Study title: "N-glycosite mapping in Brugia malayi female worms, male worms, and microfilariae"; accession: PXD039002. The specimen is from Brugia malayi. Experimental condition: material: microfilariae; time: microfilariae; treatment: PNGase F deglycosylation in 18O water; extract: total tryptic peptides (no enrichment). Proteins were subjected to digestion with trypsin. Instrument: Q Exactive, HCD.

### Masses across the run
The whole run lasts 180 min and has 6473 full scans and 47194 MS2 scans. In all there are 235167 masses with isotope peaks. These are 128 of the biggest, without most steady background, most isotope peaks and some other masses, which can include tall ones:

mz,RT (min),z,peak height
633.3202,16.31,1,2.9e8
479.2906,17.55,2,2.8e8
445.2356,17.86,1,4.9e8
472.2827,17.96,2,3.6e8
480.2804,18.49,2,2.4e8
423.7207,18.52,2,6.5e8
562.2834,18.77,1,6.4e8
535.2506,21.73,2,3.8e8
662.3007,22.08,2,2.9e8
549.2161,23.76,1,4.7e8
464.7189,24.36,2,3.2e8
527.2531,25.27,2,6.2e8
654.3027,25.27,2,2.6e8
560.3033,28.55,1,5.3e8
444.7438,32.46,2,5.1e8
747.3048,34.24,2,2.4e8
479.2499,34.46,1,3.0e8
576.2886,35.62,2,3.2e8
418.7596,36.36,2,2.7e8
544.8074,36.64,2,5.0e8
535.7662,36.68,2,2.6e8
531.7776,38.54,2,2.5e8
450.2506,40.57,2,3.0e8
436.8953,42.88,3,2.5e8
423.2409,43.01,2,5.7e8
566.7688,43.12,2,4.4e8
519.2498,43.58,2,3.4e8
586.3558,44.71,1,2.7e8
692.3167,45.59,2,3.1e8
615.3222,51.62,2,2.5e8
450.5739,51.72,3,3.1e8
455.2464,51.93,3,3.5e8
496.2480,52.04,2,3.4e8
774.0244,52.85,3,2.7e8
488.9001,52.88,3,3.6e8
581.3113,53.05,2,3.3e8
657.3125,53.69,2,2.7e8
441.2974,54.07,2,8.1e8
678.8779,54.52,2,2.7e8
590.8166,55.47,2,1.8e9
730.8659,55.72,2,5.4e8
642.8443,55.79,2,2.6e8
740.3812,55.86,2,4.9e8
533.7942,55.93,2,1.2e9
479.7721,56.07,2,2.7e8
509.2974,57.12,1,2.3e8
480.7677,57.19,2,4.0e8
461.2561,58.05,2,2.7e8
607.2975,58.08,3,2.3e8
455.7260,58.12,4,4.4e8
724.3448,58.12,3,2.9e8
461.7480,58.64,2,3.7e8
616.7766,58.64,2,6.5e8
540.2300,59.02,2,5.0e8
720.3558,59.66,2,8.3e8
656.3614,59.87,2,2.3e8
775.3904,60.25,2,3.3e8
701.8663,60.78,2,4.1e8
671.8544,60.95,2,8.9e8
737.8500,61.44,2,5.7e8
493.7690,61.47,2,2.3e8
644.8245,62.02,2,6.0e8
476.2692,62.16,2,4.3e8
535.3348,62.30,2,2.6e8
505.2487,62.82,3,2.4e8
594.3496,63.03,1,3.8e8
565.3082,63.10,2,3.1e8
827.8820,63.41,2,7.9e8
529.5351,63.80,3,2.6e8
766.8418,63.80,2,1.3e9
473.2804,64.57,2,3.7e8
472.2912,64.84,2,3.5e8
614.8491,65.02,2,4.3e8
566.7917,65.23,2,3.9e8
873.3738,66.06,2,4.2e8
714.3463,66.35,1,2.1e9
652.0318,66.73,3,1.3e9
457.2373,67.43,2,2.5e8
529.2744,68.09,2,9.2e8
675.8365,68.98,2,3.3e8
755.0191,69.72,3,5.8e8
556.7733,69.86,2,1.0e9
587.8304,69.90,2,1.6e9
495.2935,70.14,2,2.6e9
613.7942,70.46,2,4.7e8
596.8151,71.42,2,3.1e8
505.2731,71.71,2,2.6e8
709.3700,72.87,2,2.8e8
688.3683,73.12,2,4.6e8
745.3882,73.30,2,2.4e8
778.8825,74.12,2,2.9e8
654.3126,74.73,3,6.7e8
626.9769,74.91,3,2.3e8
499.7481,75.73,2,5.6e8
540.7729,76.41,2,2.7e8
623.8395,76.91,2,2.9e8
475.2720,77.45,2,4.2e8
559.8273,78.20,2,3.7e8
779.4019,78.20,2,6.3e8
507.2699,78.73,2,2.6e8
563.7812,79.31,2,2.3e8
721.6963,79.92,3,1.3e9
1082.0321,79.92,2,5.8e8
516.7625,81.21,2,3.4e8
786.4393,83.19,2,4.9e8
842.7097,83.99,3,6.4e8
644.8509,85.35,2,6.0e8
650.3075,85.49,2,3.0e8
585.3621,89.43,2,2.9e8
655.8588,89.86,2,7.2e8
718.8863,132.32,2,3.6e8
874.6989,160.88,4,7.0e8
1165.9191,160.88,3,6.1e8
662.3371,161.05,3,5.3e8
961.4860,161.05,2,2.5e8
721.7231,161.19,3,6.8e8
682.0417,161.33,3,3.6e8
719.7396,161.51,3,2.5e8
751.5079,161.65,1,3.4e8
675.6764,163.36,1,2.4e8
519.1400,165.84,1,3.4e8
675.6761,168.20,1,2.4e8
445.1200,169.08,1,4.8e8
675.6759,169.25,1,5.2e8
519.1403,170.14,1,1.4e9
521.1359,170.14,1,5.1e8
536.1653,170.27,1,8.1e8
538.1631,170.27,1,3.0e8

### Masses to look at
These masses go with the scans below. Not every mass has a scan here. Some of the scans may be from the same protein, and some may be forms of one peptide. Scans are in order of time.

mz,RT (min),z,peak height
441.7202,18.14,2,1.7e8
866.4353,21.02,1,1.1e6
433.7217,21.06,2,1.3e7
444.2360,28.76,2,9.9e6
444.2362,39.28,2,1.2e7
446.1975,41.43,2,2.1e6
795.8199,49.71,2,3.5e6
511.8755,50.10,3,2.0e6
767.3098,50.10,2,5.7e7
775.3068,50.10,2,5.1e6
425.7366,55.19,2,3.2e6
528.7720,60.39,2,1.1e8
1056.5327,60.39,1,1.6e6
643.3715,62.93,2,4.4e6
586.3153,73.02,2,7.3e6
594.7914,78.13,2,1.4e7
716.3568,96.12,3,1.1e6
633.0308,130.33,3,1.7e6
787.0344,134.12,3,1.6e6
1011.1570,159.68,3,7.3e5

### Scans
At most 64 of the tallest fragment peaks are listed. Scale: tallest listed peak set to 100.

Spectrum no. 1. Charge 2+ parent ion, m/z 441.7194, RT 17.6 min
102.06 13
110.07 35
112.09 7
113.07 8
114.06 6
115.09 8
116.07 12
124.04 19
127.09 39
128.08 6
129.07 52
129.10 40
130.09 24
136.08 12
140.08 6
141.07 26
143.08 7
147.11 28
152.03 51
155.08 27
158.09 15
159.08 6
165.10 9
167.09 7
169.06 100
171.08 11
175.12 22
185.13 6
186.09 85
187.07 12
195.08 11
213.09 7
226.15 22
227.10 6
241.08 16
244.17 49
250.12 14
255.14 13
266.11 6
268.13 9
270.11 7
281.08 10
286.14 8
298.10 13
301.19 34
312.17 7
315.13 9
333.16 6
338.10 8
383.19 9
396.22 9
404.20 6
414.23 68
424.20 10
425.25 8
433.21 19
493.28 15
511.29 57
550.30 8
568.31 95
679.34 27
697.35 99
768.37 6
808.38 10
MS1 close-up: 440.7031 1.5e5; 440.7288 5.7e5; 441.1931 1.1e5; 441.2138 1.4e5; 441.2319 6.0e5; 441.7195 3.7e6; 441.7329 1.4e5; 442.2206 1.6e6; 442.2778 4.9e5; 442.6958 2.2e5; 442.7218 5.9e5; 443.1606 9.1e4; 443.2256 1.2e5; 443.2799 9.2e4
Peptide: GQEGPP[Oxidation]GPK
Est. probability: 75%
Could also be: none close
Protein: Bm9360 (A0A8L7SL37), if the peptide is right
What each peak is: 102.06 imm. E | 127.09 internal GP-CO | 129.10 y1-H2O+ | 130.09 y1-NH3+ | 143.08 internal P[Oxidation]G-CO | 147.11 y1+ | 155.08 internal GP | 158.09 a2+ | 159.08 internal EG-CO | 169.06 b2-NH3+ | 171.08 internal P[Oxidation]G | 186.09 b2+ | 187.07 internal EG | 226.15 y2-H2O+ | 244.17 y2+ | 268.13 internal GPP[Oxidation] | 298.10 b3-NH3+ | 301.19 y3+ | 315.13 b3+ | 396.22 y4-H2O+ | 404.20 y8-H2O++ | 414.23 y4+ | 433.21 p-NH3++ | 511.29 y5+ | 568.31 y6+ | 679.34 y7-H2O+ | 697.35 y7+ | 808.38 y8-NH3+

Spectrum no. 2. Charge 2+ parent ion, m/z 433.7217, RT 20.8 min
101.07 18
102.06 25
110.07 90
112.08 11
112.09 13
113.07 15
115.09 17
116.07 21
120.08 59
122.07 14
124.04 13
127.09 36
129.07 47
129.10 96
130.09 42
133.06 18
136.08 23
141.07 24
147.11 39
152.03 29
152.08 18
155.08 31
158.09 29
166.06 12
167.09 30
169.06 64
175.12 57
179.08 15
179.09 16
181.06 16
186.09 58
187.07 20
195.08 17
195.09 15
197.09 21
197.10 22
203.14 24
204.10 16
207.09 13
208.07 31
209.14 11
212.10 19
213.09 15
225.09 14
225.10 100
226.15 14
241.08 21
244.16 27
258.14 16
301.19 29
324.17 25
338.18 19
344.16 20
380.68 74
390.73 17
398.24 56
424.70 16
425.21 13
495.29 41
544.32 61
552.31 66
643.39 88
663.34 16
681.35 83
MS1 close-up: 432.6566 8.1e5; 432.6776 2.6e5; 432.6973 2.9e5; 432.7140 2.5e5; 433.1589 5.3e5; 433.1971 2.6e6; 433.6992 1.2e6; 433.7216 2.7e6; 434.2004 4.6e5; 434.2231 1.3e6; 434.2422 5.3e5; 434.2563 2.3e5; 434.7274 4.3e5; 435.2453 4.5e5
Peptide: GQEGPPGPK
Est. probability: 99%
Could also be: none close
Protein: Bm9360 (A0A8L7SL37)
What each peak is: 101.07 imm. Q | 102.06 imm. E | 129.10 y1-H2O+ | 130.09 y1-NH3+ | 147.11 y1+ | 158.09 a2+ | 169.06 b2-NH3+ | 186.09 b2+ | 226.15 y2-H2O+ | 244.16 y2+ | 301.19 y3+ | 398.24 y4+ | 425.21 p-NH3++ | 495.29 y5+ | 552.31 y6+ | 663.34 y7-H2O+ | 681.35 y7+

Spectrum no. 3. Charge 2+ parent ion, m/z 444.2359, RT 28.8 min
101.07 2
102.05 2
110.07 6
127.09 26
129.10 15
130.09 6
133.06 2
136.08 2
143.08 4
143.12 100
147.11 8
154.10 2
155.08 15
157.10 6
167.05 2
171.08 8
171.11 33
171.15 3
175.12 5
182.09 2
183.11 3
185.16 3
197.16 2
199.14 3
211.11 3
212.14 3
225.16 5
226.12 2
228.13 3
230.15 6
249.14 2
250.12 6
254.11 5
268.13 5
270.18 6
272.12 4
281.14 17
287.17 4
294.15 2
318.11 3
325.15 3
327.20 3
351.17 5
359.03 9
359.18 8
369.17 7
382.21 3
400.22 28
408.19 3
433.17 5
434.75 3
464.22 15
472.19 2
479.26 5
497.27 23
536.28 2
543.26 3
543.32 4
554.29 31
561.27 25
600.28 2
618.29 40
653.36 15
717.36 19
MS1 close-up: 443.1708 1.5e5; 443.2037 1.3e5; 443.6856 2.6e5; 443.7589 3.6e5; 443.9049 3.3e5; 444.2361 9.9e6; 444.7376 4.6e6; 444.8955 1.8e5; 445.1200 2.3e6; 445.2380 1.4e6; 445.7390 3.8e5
Peptide: GIVGPP[Oxidation]GM[Oxidation]K
Est. probability: 75%
Could also be: none close
Protein: Bm9360 (A0A8L7SL37), if the peptide is right
What each peak is: 127.09 internal GP-CO | 129.10 y1-H2O+ | 130.09 y1-NH3+ | 143.08 internal P[Oxidation]G-CO | 143.12 a2+ | 147.11 y1+ | 155.08 internal GP | 157.10 internal VG | 171.08 internal P[Oxidation]G | 171.11 b2+ | 183.11 internal PP[Oxidation]-CO | 211.11 internal PP[Oxidation] | 230.15 y2-CH4SO+ | 249.14 y5-CH4SO++ | 268.13 internal GPP[Oxidation] | 270.18 b3+ | 281.14 y5++ | 287.17 y3-CH4SO+ | 294.15 y2+ | 318.11 internal P[Oxidation]GM[Oxidation] | 325.15 internal GPP[Oxidation]G | 327.20 b4+ | 351.17 y3+ | 359.18 y7++ | 400.22 y4-CH4SO+ | 464.22 y4+ | 497.27 y5-CH4SO+ | 554.29 y6-CH4SO+ | 561.27 y5+ | 618.29 y6+ | 653.36 y7-CH4SO+ | 717.36 y7+

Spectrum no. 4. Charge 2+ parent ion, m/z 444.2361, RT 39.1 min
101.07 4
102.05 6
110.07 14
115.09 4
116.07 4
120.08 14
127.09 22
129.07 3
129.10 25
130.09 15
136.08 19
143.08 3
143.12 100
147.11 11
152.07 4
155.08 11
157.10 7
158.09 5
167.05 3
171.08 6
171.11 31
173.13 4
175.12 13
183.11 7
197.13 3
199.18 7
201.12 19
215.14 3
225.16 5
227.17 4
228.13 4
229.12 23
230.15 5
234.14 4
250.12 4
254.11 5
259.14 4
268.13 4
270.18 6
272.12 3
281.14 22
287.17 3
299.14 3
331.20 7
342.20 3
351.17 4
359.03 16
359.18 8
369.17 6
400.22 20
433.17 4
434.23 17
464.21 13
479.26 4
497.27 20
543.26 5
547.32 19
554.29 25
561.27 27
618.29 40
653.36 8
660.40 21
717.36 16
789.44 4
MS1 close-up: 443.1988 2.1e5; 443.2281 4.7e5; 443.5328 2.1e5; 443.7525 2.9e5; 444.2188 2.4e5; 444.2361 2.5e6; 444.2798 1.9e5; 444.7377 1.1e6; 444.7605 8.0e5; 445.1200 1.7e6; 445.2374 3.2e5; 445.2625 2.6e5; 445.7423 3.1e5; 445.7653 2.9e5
Peptide: GIVGPP[Oxidation]GM[Oxidation]K
Est. probability: 75%
Could also be: none close
Protein: Bm9360 (A0A8L7SL37), if the peptide is right
What each peak is: 129.10 y1-H2O+ | 130.09 y1-NH3+ | 143.12 a2+ | 147.11 y1+ | 171.11 b2+ | 230.15 y2-CH4SO+ | 268.13 internal GPP[Oxidation] | 270.18 b3+ | 281.14 y5++ | 287.17 y3-CH4SO+ | 351.17 y3+ | 359.18 y7++ | 400.22 y4-CH4SO+ | 464.21 y4+ | 497.27 y5-CH4SO+ | 554.29 y6-CH4SO+ | 561.27 y5+ | 618.29 y6+ | 653.36 y7-CH4SO+ | 717.36 y7+

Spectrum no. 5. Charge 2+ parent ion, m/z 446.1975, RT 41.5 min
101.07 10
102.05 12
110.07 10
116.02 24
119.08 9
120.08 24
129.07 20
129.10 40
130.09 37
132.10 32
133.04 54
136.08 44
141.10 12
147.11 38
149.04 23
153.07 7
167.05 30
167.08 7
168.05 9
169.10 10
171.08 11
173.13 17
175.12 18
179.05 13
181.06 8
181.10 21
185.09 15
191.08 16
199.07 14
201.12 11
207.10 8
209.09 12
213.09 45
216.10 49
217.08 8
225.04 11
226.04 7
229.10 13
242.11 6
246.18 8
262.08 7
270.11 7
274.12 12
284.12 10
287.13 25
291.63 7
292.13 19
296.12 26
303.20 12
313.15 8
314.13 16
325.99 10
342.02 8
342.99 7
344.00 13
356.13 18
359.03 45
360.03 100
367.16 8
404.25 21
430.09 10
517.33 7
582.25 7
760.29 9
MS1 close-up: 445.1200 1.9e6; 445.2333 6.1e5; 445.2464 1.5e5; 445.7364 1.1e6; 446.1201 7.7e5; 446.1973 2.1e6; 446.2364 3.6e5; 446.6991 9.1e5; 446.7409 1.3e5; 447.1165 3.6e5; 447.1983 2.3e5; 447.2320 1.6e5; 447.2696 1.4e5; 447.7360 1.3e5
Peptide: TNAPDTC[Carbamidomethyl]I
Est. probability: 35%
Could also be: none close
Protein: Endochitinase (P29030), if the peptide is right
What each peak is: 132.10 y1+ | 133.04 imm. C(cam) | 199.07 b2-NH3+ | 216.10 b2+ | 270.11 b3-NH3+ | 274.12 y2-H2O+ | 287.13 b3+ | 292.13 y2+ | 367.16 b4-NH3+ | 582.25 b6-H2O+ | 760.29 b7+

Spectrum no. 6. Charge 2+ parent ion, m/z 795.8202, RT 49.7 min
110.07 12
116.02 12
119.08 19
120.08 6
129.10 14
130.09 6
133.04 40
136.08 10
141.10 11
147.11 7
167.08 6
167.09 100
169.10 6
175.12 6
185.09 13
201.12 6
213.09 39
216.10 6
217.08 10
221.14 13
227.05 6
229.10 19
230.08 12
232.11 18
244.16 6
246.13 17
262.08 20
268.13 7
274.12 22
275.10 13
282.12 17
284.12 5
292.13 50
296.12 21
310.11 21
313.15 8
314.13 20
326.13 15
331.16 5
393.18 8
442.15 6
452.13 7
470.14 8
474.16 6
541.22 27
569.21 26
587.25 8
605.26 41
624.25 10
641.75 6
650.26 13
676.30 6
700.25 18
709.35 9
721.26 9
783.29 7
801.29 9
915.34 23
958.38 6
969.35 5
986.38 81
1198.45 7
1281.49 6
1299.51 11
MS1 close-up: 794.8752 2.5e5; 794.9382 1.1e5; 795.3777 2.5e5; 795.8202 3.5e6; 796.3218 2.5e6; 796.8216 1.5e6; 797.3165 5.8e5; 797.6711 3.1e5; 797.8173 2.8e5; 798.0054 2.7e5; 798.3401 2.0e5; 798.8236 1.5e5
Peptide: VC[Carbamidomethyl]DH[Carbamidomethyl]MTNAPDTC[Carbamidomethyl]I
Est. probability: 55%
Could also be: [Carbamidomethyl]-VC[Carbamidomethyl]DHMTNAPDTC[Carbamidomethyl]I (15%)
Positional isomers that this scan does not fully resolve.
Protein: Endochitinase (P29030), if the peptide is right
What each peak is under the best match: 110.07 imm. H | 133.04 imm. C(cam) | 232.11 a2+ | 274.12 y2-H2O+ | 284.12 internal APD | 292.13 y2+ | 296.12 internal PDT-H2O | 314.13 internal PDT | 393.18 y3+ | 470.14 internal C[Carbamidomethyl]DH[Carbamidomethyl] | 474.16 internal PDTC[Carbamidomethyl] | 541.22 a4+ | 569.21 b4+ | 587.25 y5-H2O+ | 605.26 y5+ | 650.26 b11++ | 676.30 y6+ | 700.25 b5+ | 721.26 b12-H2O++ | 783.29 b6-H2O+ | 801.29 b6+ | 915.34 b7+ | 958.38 a8+ | 969.35 b8-NH3+ | 986.38 b8+ | 1198.45 b10+ | 1281.49 b11-H2O+ | 1299.51 b11+

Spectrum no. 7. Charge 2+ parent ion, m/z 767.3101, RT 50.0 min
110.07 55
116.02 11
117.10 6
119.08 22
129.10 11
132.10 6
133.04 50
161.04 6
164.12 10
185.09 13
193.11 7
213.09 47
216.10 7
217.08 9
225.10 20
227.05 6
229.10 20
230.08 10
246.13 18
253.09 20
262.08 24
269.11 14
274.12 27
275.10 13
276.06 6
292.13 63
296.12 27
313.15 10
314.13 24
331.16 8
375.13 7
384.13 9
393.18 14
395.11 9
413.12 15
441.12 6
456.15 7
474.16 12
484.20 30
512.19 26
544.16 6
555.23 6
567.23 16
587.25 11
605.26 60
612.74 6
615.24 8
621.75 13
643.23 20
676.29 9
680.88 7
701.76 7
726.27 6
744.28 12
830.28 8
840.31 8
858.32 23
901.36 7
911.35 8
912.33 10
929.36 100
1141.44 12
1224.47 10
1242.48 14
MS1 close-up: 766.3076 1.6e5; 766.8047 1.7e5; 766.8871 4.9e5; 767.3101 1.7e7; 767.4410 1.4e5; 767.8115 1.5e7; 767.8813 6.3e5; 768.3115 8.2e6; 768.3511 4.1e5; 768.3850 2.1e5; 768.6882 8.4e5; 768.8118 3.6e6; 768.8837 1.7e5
Peptide: VC[Carbamidomethyl]DHMTNAPDTC[Carbamidomethyl]I
Est. probability: 99%
Could also be: none close
Protein: Endochitinase (P29030)
What each peak is: 110.07 imm. H | 132.10 y1+ | 133.04 imm. C(cam) | 185.09 internal PD-CO | 213.09 internal PD | 216.10 internal TN | 217.08 internal DT | 225.10 internal DH-CO | 253.09 internal DH | 262.08 internal TC[Carbamidomethyl] | 269.11 internal HM | 274.12 y2-H2O+ | 276.06 internal C[Carbamidomethyl]D | 292.13 y2+ | 296.12 internal PDT-H2O | 314.13 internal PDT | 375.13 b3+ | 384.13 internal DHM | 393.18 y3+ | 413.12 internal C[Carbamidomethyl]DH | 474.16 internal PDTC[Carbamidomethyl] | 484.20 a4+ | 512.19 b4+ | 544.16 internal C[Carbamidomethyl]DHM | 587.25 y5-H2O+ | 605.26 y5+ | 612.74 b11-H2O++ | 615.24 a5+ | 621.75 b11++ | 643.23 b5+ | 676.29 y6+ | 701.76 b12++ | 726.27 b6-H2O+ | 744.28 b6+ | 840.31 b7-H2O+ | 858.32 b7+ | 901.36 a8+ | 911.35 b8-H2O+ | 912.33 b8-NH3+ | 929.36 b8+ | 1141.44 b10+ | 1224.47 b11-H2O+ | 1242.48 b11+

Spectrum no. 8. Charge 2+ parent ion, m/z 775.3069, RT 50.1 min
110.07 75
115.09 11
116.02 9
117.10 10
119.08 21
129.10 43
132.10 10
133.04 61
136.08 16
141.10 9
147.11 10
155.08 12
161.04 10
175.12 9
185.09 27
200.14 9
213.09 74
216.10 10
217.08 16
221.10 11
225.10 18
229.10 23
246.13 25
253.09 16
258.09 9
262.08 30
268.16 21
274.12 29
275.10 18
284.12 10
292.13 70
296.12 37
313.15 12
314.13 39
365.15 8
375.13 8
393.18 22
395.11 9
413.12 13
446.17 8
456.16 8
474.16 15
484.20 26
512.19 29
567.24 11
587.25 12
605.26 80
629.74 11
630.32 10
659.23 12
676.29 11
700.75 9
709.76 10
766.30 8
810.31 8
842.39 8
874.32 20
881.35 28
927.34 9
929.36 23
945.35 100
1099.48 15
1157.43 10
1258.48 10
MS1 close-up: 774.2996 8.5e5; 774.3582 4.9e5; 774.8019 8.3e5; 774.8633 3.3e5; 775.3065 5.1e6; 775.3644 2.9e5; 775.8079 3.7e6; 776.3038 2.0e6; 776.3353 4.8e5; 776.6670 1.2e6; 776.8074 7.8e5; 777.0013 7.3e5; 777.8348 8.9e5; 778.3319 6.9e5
Compared with scan 7, the neutral mass is about 15.99 Da heavier. The peaks in common include that scan's b3+, b4+, y1+, y2+, y3+, y5+ and y6+. Shifted by that mass: scan 7's b5+ to 659.23, b7+ to 874.32, b8+ to 945.35, b10+ to 1157.43, b11+ to 1258.48.
Peptide: VC[Carbamidomethyl]DHM[Oxidation]TNAPDTC[Carbamidomethyl]I
Est. probability: 99%
Could also be: none close
Protein: Endochitinase (P29030)
What each peak is: 110.07 imm. H | 132.10 y1+ | 133.04 imm. C(cam) | 274.12 y2-H2O+ | 284.12 internal APD | 292.13 y2+ | 296.12 internal PDT-H2O | 314.13 internal PDT | 375.13 b3+ | 393.18 y3+ | 413.12 internal C[Carbamidomethyl]DH | 474.16 internal PDTC[Carbamidomethyl] | 484.20 a4+ | 512.19 b4+ | 587.25 y5-H2O+ | 605.26 y5+ | 629.74 b11++ | 659.23 b5+ | 676.29 y6+ | 700.75 b12-H2O++ | 709.76 b12++ | 766.30 p-H2O++ | 810.31 b7-CH4SO+ | 874.32 b7+ | 881.35 b8-CH4SO+ | 927.34 b8-H2O+ | 945.35 b8+ | 1157.43 b10+ | 1258.48 b11+

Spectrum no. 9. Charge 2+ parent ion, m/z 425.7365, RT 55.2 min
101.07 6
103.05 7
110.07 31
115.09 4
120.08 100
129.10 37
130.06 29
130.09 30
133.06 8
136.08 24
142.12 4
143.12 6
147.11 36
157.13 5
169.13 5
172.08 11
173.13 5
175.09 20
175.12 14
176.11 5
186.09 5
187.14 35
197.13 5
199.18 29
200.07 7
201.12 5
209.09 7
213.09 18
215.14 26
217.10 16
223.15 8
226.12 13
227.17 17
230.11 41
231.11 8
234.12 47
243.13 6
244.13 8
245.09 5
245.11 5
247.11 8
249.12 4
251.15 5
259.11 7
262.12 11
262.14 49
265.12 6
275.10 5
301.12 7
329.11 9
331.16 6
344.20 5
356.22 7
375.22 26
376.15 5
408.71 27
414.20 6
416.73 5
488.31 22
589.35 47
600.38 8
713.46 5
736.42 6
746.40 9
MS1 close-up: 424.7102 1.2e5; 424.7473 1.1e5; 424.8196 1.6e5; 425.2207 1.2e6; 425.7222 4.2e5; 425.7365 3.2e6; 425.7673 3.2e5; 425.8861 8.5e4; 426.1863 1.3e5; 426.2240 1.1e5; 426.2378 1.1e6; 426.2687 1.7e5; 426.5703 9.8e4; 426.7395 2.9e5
Peptide: NFTLLDK
Est. probability: 99%
Could also be: none close
Protein: Eukaryotic translation initiation factor 3 subunit B (bma-eif-3.b, A0A0H5S798)
What each peak is: 120.08 imm. F | 129.10 y1-H2O+ | 130.09 y1-NH3+ | 147.11 y1+ | 234.12 a2+ | 244.13 y2-H2O+ | 245.09 b2-NH3+ | 245.11 y2-NH3+ | 262.12 b2+ | 262.14 y2+ | 375.22 y3+ | 416.73 p-H2O++ | 488.31 y4+ | 589.35 y5+ | 736.42 y6+

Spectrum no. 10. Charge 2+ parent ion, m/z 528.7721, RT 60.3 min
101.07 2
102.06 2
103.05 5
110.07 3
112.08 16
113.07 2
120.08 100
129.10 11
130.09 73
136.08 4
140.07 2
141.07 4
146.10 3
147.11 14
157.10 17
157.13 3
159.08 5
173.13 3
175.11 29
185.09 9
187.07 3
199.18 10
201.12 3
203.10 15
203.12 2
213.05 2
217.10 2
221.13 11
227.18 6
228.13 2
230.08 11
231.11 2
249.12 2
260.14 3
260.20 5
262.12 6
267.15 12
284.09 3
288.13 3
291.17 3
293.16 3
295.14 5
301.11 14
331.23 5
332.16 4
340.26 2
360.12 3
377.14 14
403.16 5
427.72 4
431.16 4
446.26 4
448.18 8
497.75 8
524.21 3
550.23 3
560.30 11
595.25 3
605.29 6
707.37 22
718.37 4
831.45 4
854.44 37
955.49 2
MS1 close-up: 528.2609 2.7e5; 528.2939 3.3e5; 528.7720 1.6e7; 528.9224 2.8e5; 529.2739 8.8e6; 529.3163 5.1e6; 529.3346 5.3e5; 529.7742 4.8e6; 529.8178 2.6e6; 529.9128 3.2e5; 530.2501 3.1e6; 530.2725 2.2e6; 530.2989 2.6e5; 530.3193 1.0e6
Peptide: TTFFNDAIK
Est. probability: 99%
Could also be: none close
Protein: Endochitinase (P29030)
What each peak is: 120.08 imm. F | 129.10 y1-H2O+ | 130.09 y1-NH3+ | 147.11 y1+ | 159.08 internal DA-CO | 175.11 a2+ | 185.09 b2-H2O+ | 187.07 internal DA | 203.10 b2+ | 221.13 internal TF-CO | 230.08 internal ND | 231.11 internal TF-H2O | 249.12 internal TF | 260.20 y2+ | 262.12 internal FN | 267.15 internal FF-CO | 295.14 internal FF | 301.11 internal NDA | 331.23 y3+ | 332.16 b3-H2O+ | 377.14 internal FND | 427.72 y7++ | 446.26 y4+ | 448.18 internal FNDA | 524.21 internal FFND | 560.30 y5+ | 707.37 y6+ | 854.44 y7+ | 955.49 y8+

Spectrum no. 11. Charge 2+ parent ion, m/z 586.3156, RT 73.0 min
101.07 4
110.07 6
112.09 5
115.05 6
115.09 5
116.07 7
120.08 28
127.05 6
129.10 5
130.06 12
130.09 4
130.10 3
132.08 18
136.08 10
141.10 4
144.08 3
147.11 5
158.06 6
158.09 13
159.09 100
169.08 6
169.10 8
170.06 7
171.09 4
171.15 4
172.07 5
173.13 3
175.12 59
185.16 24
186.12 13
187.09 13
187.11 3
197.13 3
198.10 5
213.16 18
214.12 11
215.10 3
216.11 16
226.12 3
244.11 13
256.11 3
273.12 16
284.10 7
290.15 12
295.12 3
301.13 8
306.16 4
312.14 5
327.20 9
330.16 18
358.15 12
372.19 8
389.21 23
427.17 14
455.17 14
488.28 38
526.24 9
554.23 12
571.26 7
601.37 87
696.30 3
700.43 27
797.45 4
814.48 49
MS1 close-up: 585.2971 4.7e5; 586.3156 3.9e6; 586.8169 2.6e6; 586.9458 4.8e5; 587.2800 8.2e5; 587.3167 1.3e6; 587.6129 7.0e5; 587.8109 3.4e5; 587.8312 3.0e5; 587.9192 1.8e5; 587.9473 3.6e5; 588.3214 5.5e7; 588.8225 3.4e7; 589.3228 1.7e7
Peptide: GGGWNVLVVDR
Est. probability: 99%
Could also be: none close
Protein: Acetylcholine regulator unc-18, putative (bma-unc-18.2, A0A0H5S4G9)
What each peak is: 112.09 imm. R-NH3 | 115.05 b2+ | 158.09 y1-NH3+ | 159.09 imm. W | 172.07 b3+ | 175.12 y1+ | 185.16 internal VL-CO | 186.12 internal NV-CO | 187.11 internal VD-CO | 213.16 internal VL | 214.12 internal NV | 215.10 internal VD | 216.11 internal GW-CO | 244.11 internal GW | 273.12 y2-NH3+ | 290.15 y2+ | 301.13 internal WN | 327.20 internal NVL | 330.16 a4+ | 358.15 b4+ | 372.19 y3-NH3+ | 389.21 y3+ | 455.17 b5-NH3+ | 488.28 y4+ | 554.23 b6-NH3+ | 571.26 b6+ | 601.37 y5+ | 700.43 y6+ | 797.45 y7-NH3+ | 814.48 y7+

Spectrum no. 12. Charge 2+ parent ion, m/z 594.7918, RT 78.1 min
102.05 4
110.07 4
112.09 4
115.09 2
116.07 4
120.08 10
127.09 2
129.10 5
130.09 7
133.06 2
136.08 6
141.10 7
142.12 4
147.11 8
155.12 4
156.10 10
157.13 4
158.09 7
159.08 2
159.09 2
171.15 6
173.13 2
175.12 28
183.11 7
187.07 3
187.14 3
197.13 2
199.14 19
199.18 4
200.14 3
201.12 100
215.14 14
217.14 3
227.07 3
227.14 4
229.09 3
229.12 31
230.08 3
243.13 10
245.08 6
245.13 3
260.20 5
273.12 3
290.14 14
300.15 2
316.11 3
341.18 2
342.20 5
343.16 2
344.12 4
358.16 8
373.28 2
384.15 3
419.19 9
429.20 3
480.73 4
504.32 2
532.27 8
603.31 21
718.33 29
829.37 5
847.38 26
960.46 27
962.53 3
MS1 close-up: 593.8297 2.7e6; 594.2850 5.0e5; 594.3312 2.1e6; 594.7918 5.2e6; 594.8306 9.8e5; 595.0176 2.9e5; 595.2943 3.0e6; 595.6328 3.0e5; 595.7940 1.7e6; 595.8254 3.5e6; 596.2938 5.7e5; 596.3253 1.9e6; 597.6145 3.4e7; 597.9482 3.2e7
Peptide: DILEDAIEDR
Est. probability: 99%
Could also be: none close
Protein: Acetylcholine regulator unc-18, putative (bma-unc-18.2, A0A0H5S4G9)
What each peak is: 102.05 imm. E | 112.09 imm. R-NH3 | 158.09 y1-NH3+ | 159.08 internal DA-CO | 175.12 y1+ | 187.07 internal DA | 201.12 a2+ | 215.14 internal LE-CO | 227.07 internal ED-H2O | 229.12 b2+ | 243.13 internal LE | 245.08 internal ED | 273.12 y2-NH3+ | 290.14 y2+ | 300.15 internal DAI | 316.11 internal EDA | 342.20 b3+ | 358.16 internal LED | 419.19 y3+ | 429.20 internal LEDA | 480.73 y8++ | 532.27 y4+ | 603.31 y5+ | 718.33 y6+ | 829.37 y7-H2O+ | 847.38 y7+ | 960.46 y8+

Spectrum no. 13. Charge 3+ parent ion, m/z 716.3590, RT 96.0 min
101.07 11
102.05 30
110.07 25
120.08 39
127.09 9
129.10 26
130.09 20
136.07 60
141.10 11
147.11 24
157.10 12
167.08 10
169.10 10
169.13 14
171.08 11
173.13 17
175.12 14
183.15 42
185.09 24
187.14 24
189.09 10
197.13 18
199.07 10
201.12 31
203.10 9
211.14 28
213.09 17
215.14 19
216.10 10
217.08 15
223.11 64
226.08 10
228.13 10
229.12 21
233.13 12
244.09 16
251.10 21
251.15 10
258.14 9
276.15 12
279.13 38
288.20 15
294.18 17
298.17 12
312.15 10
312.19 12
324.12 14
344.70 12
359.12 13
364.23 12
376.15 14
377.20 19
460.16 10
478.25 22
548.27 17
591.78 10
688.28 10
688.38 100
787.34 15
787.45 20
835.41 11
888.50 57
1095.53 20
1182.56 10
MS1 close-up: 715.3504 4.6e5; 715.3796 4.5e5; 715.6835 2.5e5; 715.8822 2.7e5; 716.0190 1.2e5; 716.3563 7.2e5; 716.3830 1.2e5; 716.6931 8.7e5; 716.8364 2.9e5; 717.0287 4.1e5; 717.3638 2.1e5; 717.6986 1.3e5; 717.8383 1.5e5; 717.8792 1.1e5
Peptide: TDNEDLVEETITVPLTTEK
Est. probability: 99%
Could also be: none close
Protein: Eukaryotic translation initiation factor 3 subunit B (bma-eif-3.b, A0A0H5S798)
What each peak is: 102.05 imm. E | 129.10 y1-H2O+ | 130.09 y1-NH3+ | 147.11 y1+ | 189.09 a2+ | 199.07 b2-H2O+ | 217.08 b2+ | 258.14 y2-H2O+ | 276.15 y2+ | 294.18 internal PLT-H2O | 298.17 internal TVP | 312.19 internal PLT | 344.70 y6++ | 359.12 internal DNE | 377.20 y3+ | 460.16 b4+ | 478.25 y4+ | 688.28 b6+ | 688.38 y6+ | 787.34 b7+ | 787.45 y7+ | 888.50 y8+

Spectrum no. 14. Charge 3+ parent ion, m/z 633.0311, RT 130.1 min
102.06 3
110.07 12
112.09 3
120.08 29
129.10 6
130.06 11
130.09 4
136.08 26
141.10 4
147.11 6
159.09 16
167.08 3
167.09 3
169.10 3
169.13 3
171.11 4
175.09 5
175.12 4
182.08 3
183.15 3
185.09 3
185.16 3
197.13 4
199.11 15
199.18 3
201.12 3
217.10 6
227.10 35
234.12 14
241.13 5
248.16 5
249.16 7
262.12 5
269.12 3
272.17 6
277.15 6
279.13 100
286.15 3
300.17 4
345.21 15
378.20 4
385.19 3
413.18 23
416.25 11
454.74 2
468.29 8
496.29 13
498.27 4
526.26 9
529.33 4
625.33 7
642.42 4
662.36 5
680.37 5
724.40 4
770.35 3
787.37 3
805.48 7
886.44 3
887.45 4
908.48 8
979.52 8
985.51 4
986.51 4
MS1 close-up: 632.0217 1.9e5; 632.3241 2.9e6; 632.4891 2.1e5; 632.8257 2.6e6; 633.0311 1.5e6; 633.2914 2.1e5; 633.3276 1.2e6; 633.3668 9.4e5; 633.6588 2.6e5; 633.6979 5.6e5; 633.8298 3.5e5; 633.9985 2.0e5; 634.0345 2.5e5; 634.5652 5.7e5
Peptide: REPLPSLDAIYLIAPTK
Est. probability: 99%
Could also be: none close
Protein: Acetylcholine regulator unc-18, putative (bma-unc-18.2, A0A0H5S4G9)
What each peak is: 102.06 imm. E | 112.09 imm. R-NH3 | 129.10 y1-H2O+ | 130.09 y1-NH3+ | 136.08 imm. Y | 147.11 y1+ | 248.16 y2+ | 269.12 b2-NH3+ | 286.15 b2+ | 345.21 y3+ | 416.25 y4+ | 454.74 b8++ | 468.29 a4+ | 496.29 b4+ | 529.33 y5+ | 642.42 y6+ | 662.36 b6-H2O+ | 680.37 b6+ | 805.48 y7+ | 908.48 b8+ | 979.52 b9+

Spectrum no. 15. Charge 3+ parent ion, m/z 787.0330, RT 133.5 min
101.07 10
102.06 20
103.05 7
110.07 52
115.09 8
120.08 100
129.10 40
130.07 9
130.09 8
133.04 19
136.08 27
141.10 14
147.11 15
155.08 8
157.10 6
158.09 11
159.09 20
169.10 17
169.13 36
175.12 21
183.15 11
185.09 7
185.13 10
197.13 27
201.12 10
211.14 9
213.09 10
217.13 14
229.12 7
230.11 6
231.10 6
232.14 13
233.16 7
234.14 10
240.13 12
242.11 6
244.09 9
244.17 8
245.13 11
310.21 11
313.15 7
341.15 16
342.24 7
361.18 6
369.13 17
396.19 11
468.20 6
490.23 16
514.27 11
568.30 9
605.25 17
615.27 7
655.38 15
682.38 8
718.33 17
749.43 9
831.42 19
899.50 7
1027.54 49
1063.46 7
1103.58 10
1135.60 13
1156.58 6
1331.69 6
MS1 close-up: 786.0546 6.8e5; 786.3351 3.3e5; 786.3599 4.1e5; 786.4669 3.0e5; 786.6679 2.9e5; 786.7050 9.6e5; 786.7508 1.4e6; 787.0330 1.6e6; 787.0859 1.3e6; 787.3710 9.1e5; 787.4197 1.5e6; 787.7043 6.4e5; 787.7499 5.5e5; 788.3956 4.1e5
Peptide: C[Carbamidomethyl]AHVFFTEAC[Carbamidomethyl]PDQLFSTLSK with an M+1 precursor
Est. probability: 90%
Could also be: none close
Protein: Acetylcholine regulator unc-18, putative (bma-unc-18.2, A0A0H5S4G9)
What each peak is: 101.07 imm. Q | 102.06 imm. E | 110.07 imm. H | 120.08 imm. F | 129.10 y1-H2O+ | 130.09 y1-NH3+ | 133.04 a1+ | 147.11 y1+ | 234.14 y2+ | 341.15 internal PDQ | 369.13 b3+ | 468.20 b4+ | 568.30 y10++ | 615.27 b5+ | 682.38 y6+ | 1063.46 b9+ | 1135.60 y10+

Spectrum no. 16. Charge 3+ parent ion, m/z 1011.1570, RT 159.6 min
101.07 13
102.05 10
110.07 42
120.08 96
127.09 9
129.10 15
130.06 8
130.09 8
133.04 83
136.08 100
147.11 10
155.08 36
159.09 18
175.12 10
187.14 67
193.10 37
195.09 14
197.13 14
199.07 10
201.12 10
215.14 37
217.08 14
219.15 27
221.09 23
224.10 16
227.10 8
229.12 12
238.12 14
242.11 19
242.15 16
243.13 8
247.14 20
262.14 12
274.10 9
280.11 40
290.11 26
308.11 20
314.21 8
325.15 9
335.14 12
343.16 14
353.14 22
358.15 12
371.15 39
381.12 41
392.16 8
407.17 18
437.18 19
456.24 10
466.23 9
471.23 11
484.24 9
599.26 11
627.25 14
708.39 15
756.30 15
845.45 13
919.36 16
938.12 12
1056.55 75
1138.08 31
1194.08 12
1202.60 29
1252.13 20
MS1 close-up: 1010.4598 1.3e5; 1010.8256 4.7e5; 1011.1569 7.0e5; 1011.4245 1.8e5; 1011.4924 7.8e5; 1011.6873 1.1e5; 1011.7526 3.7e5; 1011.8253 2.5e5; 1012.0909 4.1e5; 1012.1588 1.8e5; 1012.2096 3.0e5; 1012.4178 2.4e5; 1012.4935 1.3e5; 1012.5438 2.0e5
Peptide: GYC[Carbamidomethyl]FVEYPGSEIAENATAILHGYLLDK with an M+1 precursor
Est. probability: 90%
Could also be: none close
Protein: Eukaryotic translation initiation factor 3 subunit B (bma-eif-3.b, A0A0H5S798)
What each peak is: 102.05 imm. E | 110.07 imm. H | 120.08 imm. F | 127.09 internal PG-CO | 129.10 y1-H2O+ | 130.09 y1-NH3+ | 133.04 imm. C(cam) | 136.08 imm. Y | 147.11 y1+ | 155.08 internal PG | 193.10 a2+ | 195.09 internal HG | 199.07 internal SE-H2O | 201.12 internal VE-CO | 215.14 internal EI-CO | 217.08 internal SE | 219.15 internal FV-CO | 221.09 b2+ | 224.10 internal PGS-H2O | 229.12 internal VE | 242.11 internal PGS | 243.13 internal EI | 247.14 internal FV | 262.14 y2+ | 274.10 internal GSE | 280.11 internal C[Carbamidomethyl]F-CO | 308.11 internal C[Carbamidomethyl]F | 358.15 internal HGY | 371.15 internal PGSE | 381.12 b3+ | 407.17 internal C[Carbamidomethyl]FV | 471.23 internal LHGY | 484.24 internal PGSEI | 599.26 a5+ | 627.25 b5+ | 708.39 y6+ | 756.30 b6+ | 845.45 y7+ | 919.36 b7+ | 1056.55 y20++ | 1138.08 y21++ | 1194.08 y22-NH3++ | 1202.60 y22++ | 1252.13 y23++

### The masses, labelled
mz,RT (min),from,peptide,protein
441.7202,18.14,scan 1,GQEGPP[Oxidation]GPK (uncertain),"Bm9360 (A0A8L7SL37), if the peptide is right"
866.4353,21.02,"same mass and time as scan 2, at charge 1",GQEGPPGPK,Bm9360 (A0A8L7SL37)
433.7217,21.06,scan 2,GQEGPPGPK,Bm9360 (A0A8L7SL37)
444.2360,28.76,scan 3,GIVGPP[Oxidation]GM[Oxidation]K (uncertain),"Bm9360 (A0A8L7SL37), if the peptide is right"
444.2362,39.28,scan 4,GIVGPP[Oxidation]GM[Oxidation]K (uncertain),"Bm9360 (A0A8L7SL37), if the peptide is right"
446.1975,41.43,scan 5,TNAPDTC[Carbamidomethyl]I (only a guess),"Endochitinase (P29030), if the peptide is right"
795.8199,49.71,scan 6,VC[Carbamidomethyl]DH[Carbamidomethyl]MTNAPDTC[Carbamidomethyl]I (uncertain),"Endochitinase (P29030), if the peptide is right"
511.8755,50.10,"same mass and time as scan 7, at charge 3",VC[Carbamidomethyl]DHMTNAPDTC[Carbamidomethyl]I,Endochitinase (P29030)
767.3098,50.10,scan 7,VC[Carbamidomethyl]DHMTNAPDTC[Carbamidomethyl]I,Endochitinase (P29030)
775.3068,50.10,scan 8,VC[Carbamidomethyl]DHM[Oxidation]TNAPDTC[Carbamidomethyl]I,Endochitinase (P29030)
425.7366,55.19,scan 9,NFTLLDK,bma-eif-3.b
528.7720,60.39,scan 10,TTFFNDAIK,Endochitinase (P29030)
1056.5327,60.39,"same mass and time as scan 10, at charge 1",TTFFNDAIK,Endochitinase (P29030)
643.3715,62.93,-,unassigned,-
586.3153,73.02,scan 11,GGGWNVLVVDR,bma-unc-18.2
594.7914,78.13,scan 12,DILEDAIEDR,bma-unc-18.2
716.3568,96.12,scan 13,TDNEDLVEETITVPLTTEK,bma-eif-3.b
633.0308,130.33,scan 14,REPLPSLDAIYLIAPTK,bma-unc-18.2
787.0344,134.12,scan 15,C[Carbamidomethyl]AHVFFTEAC[Carbamidomethyl]PDQLFSTLSK with an M+1 precursor,bma-unc-18.2
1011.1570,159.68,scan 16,GYC[Carbamidomethyl]FVEYPGSEIAENATAILHGYLLDK with an M+1 precursor,bma-eif-3.b

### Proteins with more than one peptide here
- Scans 7, 8 and 10: 2 peptides of Endochitinase (P29030). These scans cover residues 483-504 of its 504 residues. Scans 5 and 6 may belong here too.
- Scans 9, 13 and 16: 3 peptides of Eukaryotic translation initiation factor 3 subunit B (bma-eif-3.b, A0A0H5S798). These scans cover residues 98-124, 356-362 and 710-728 of its 739 residues.
- Scans 11, 12, 14 and 15: 4 peptides of Acetylcholine regulator unc-18, putative (bma-unc-18.2, A0A0H5S4G9). These scans cover residues 56-66, 96-112, 131-150 and 513-522 of its 621 residues.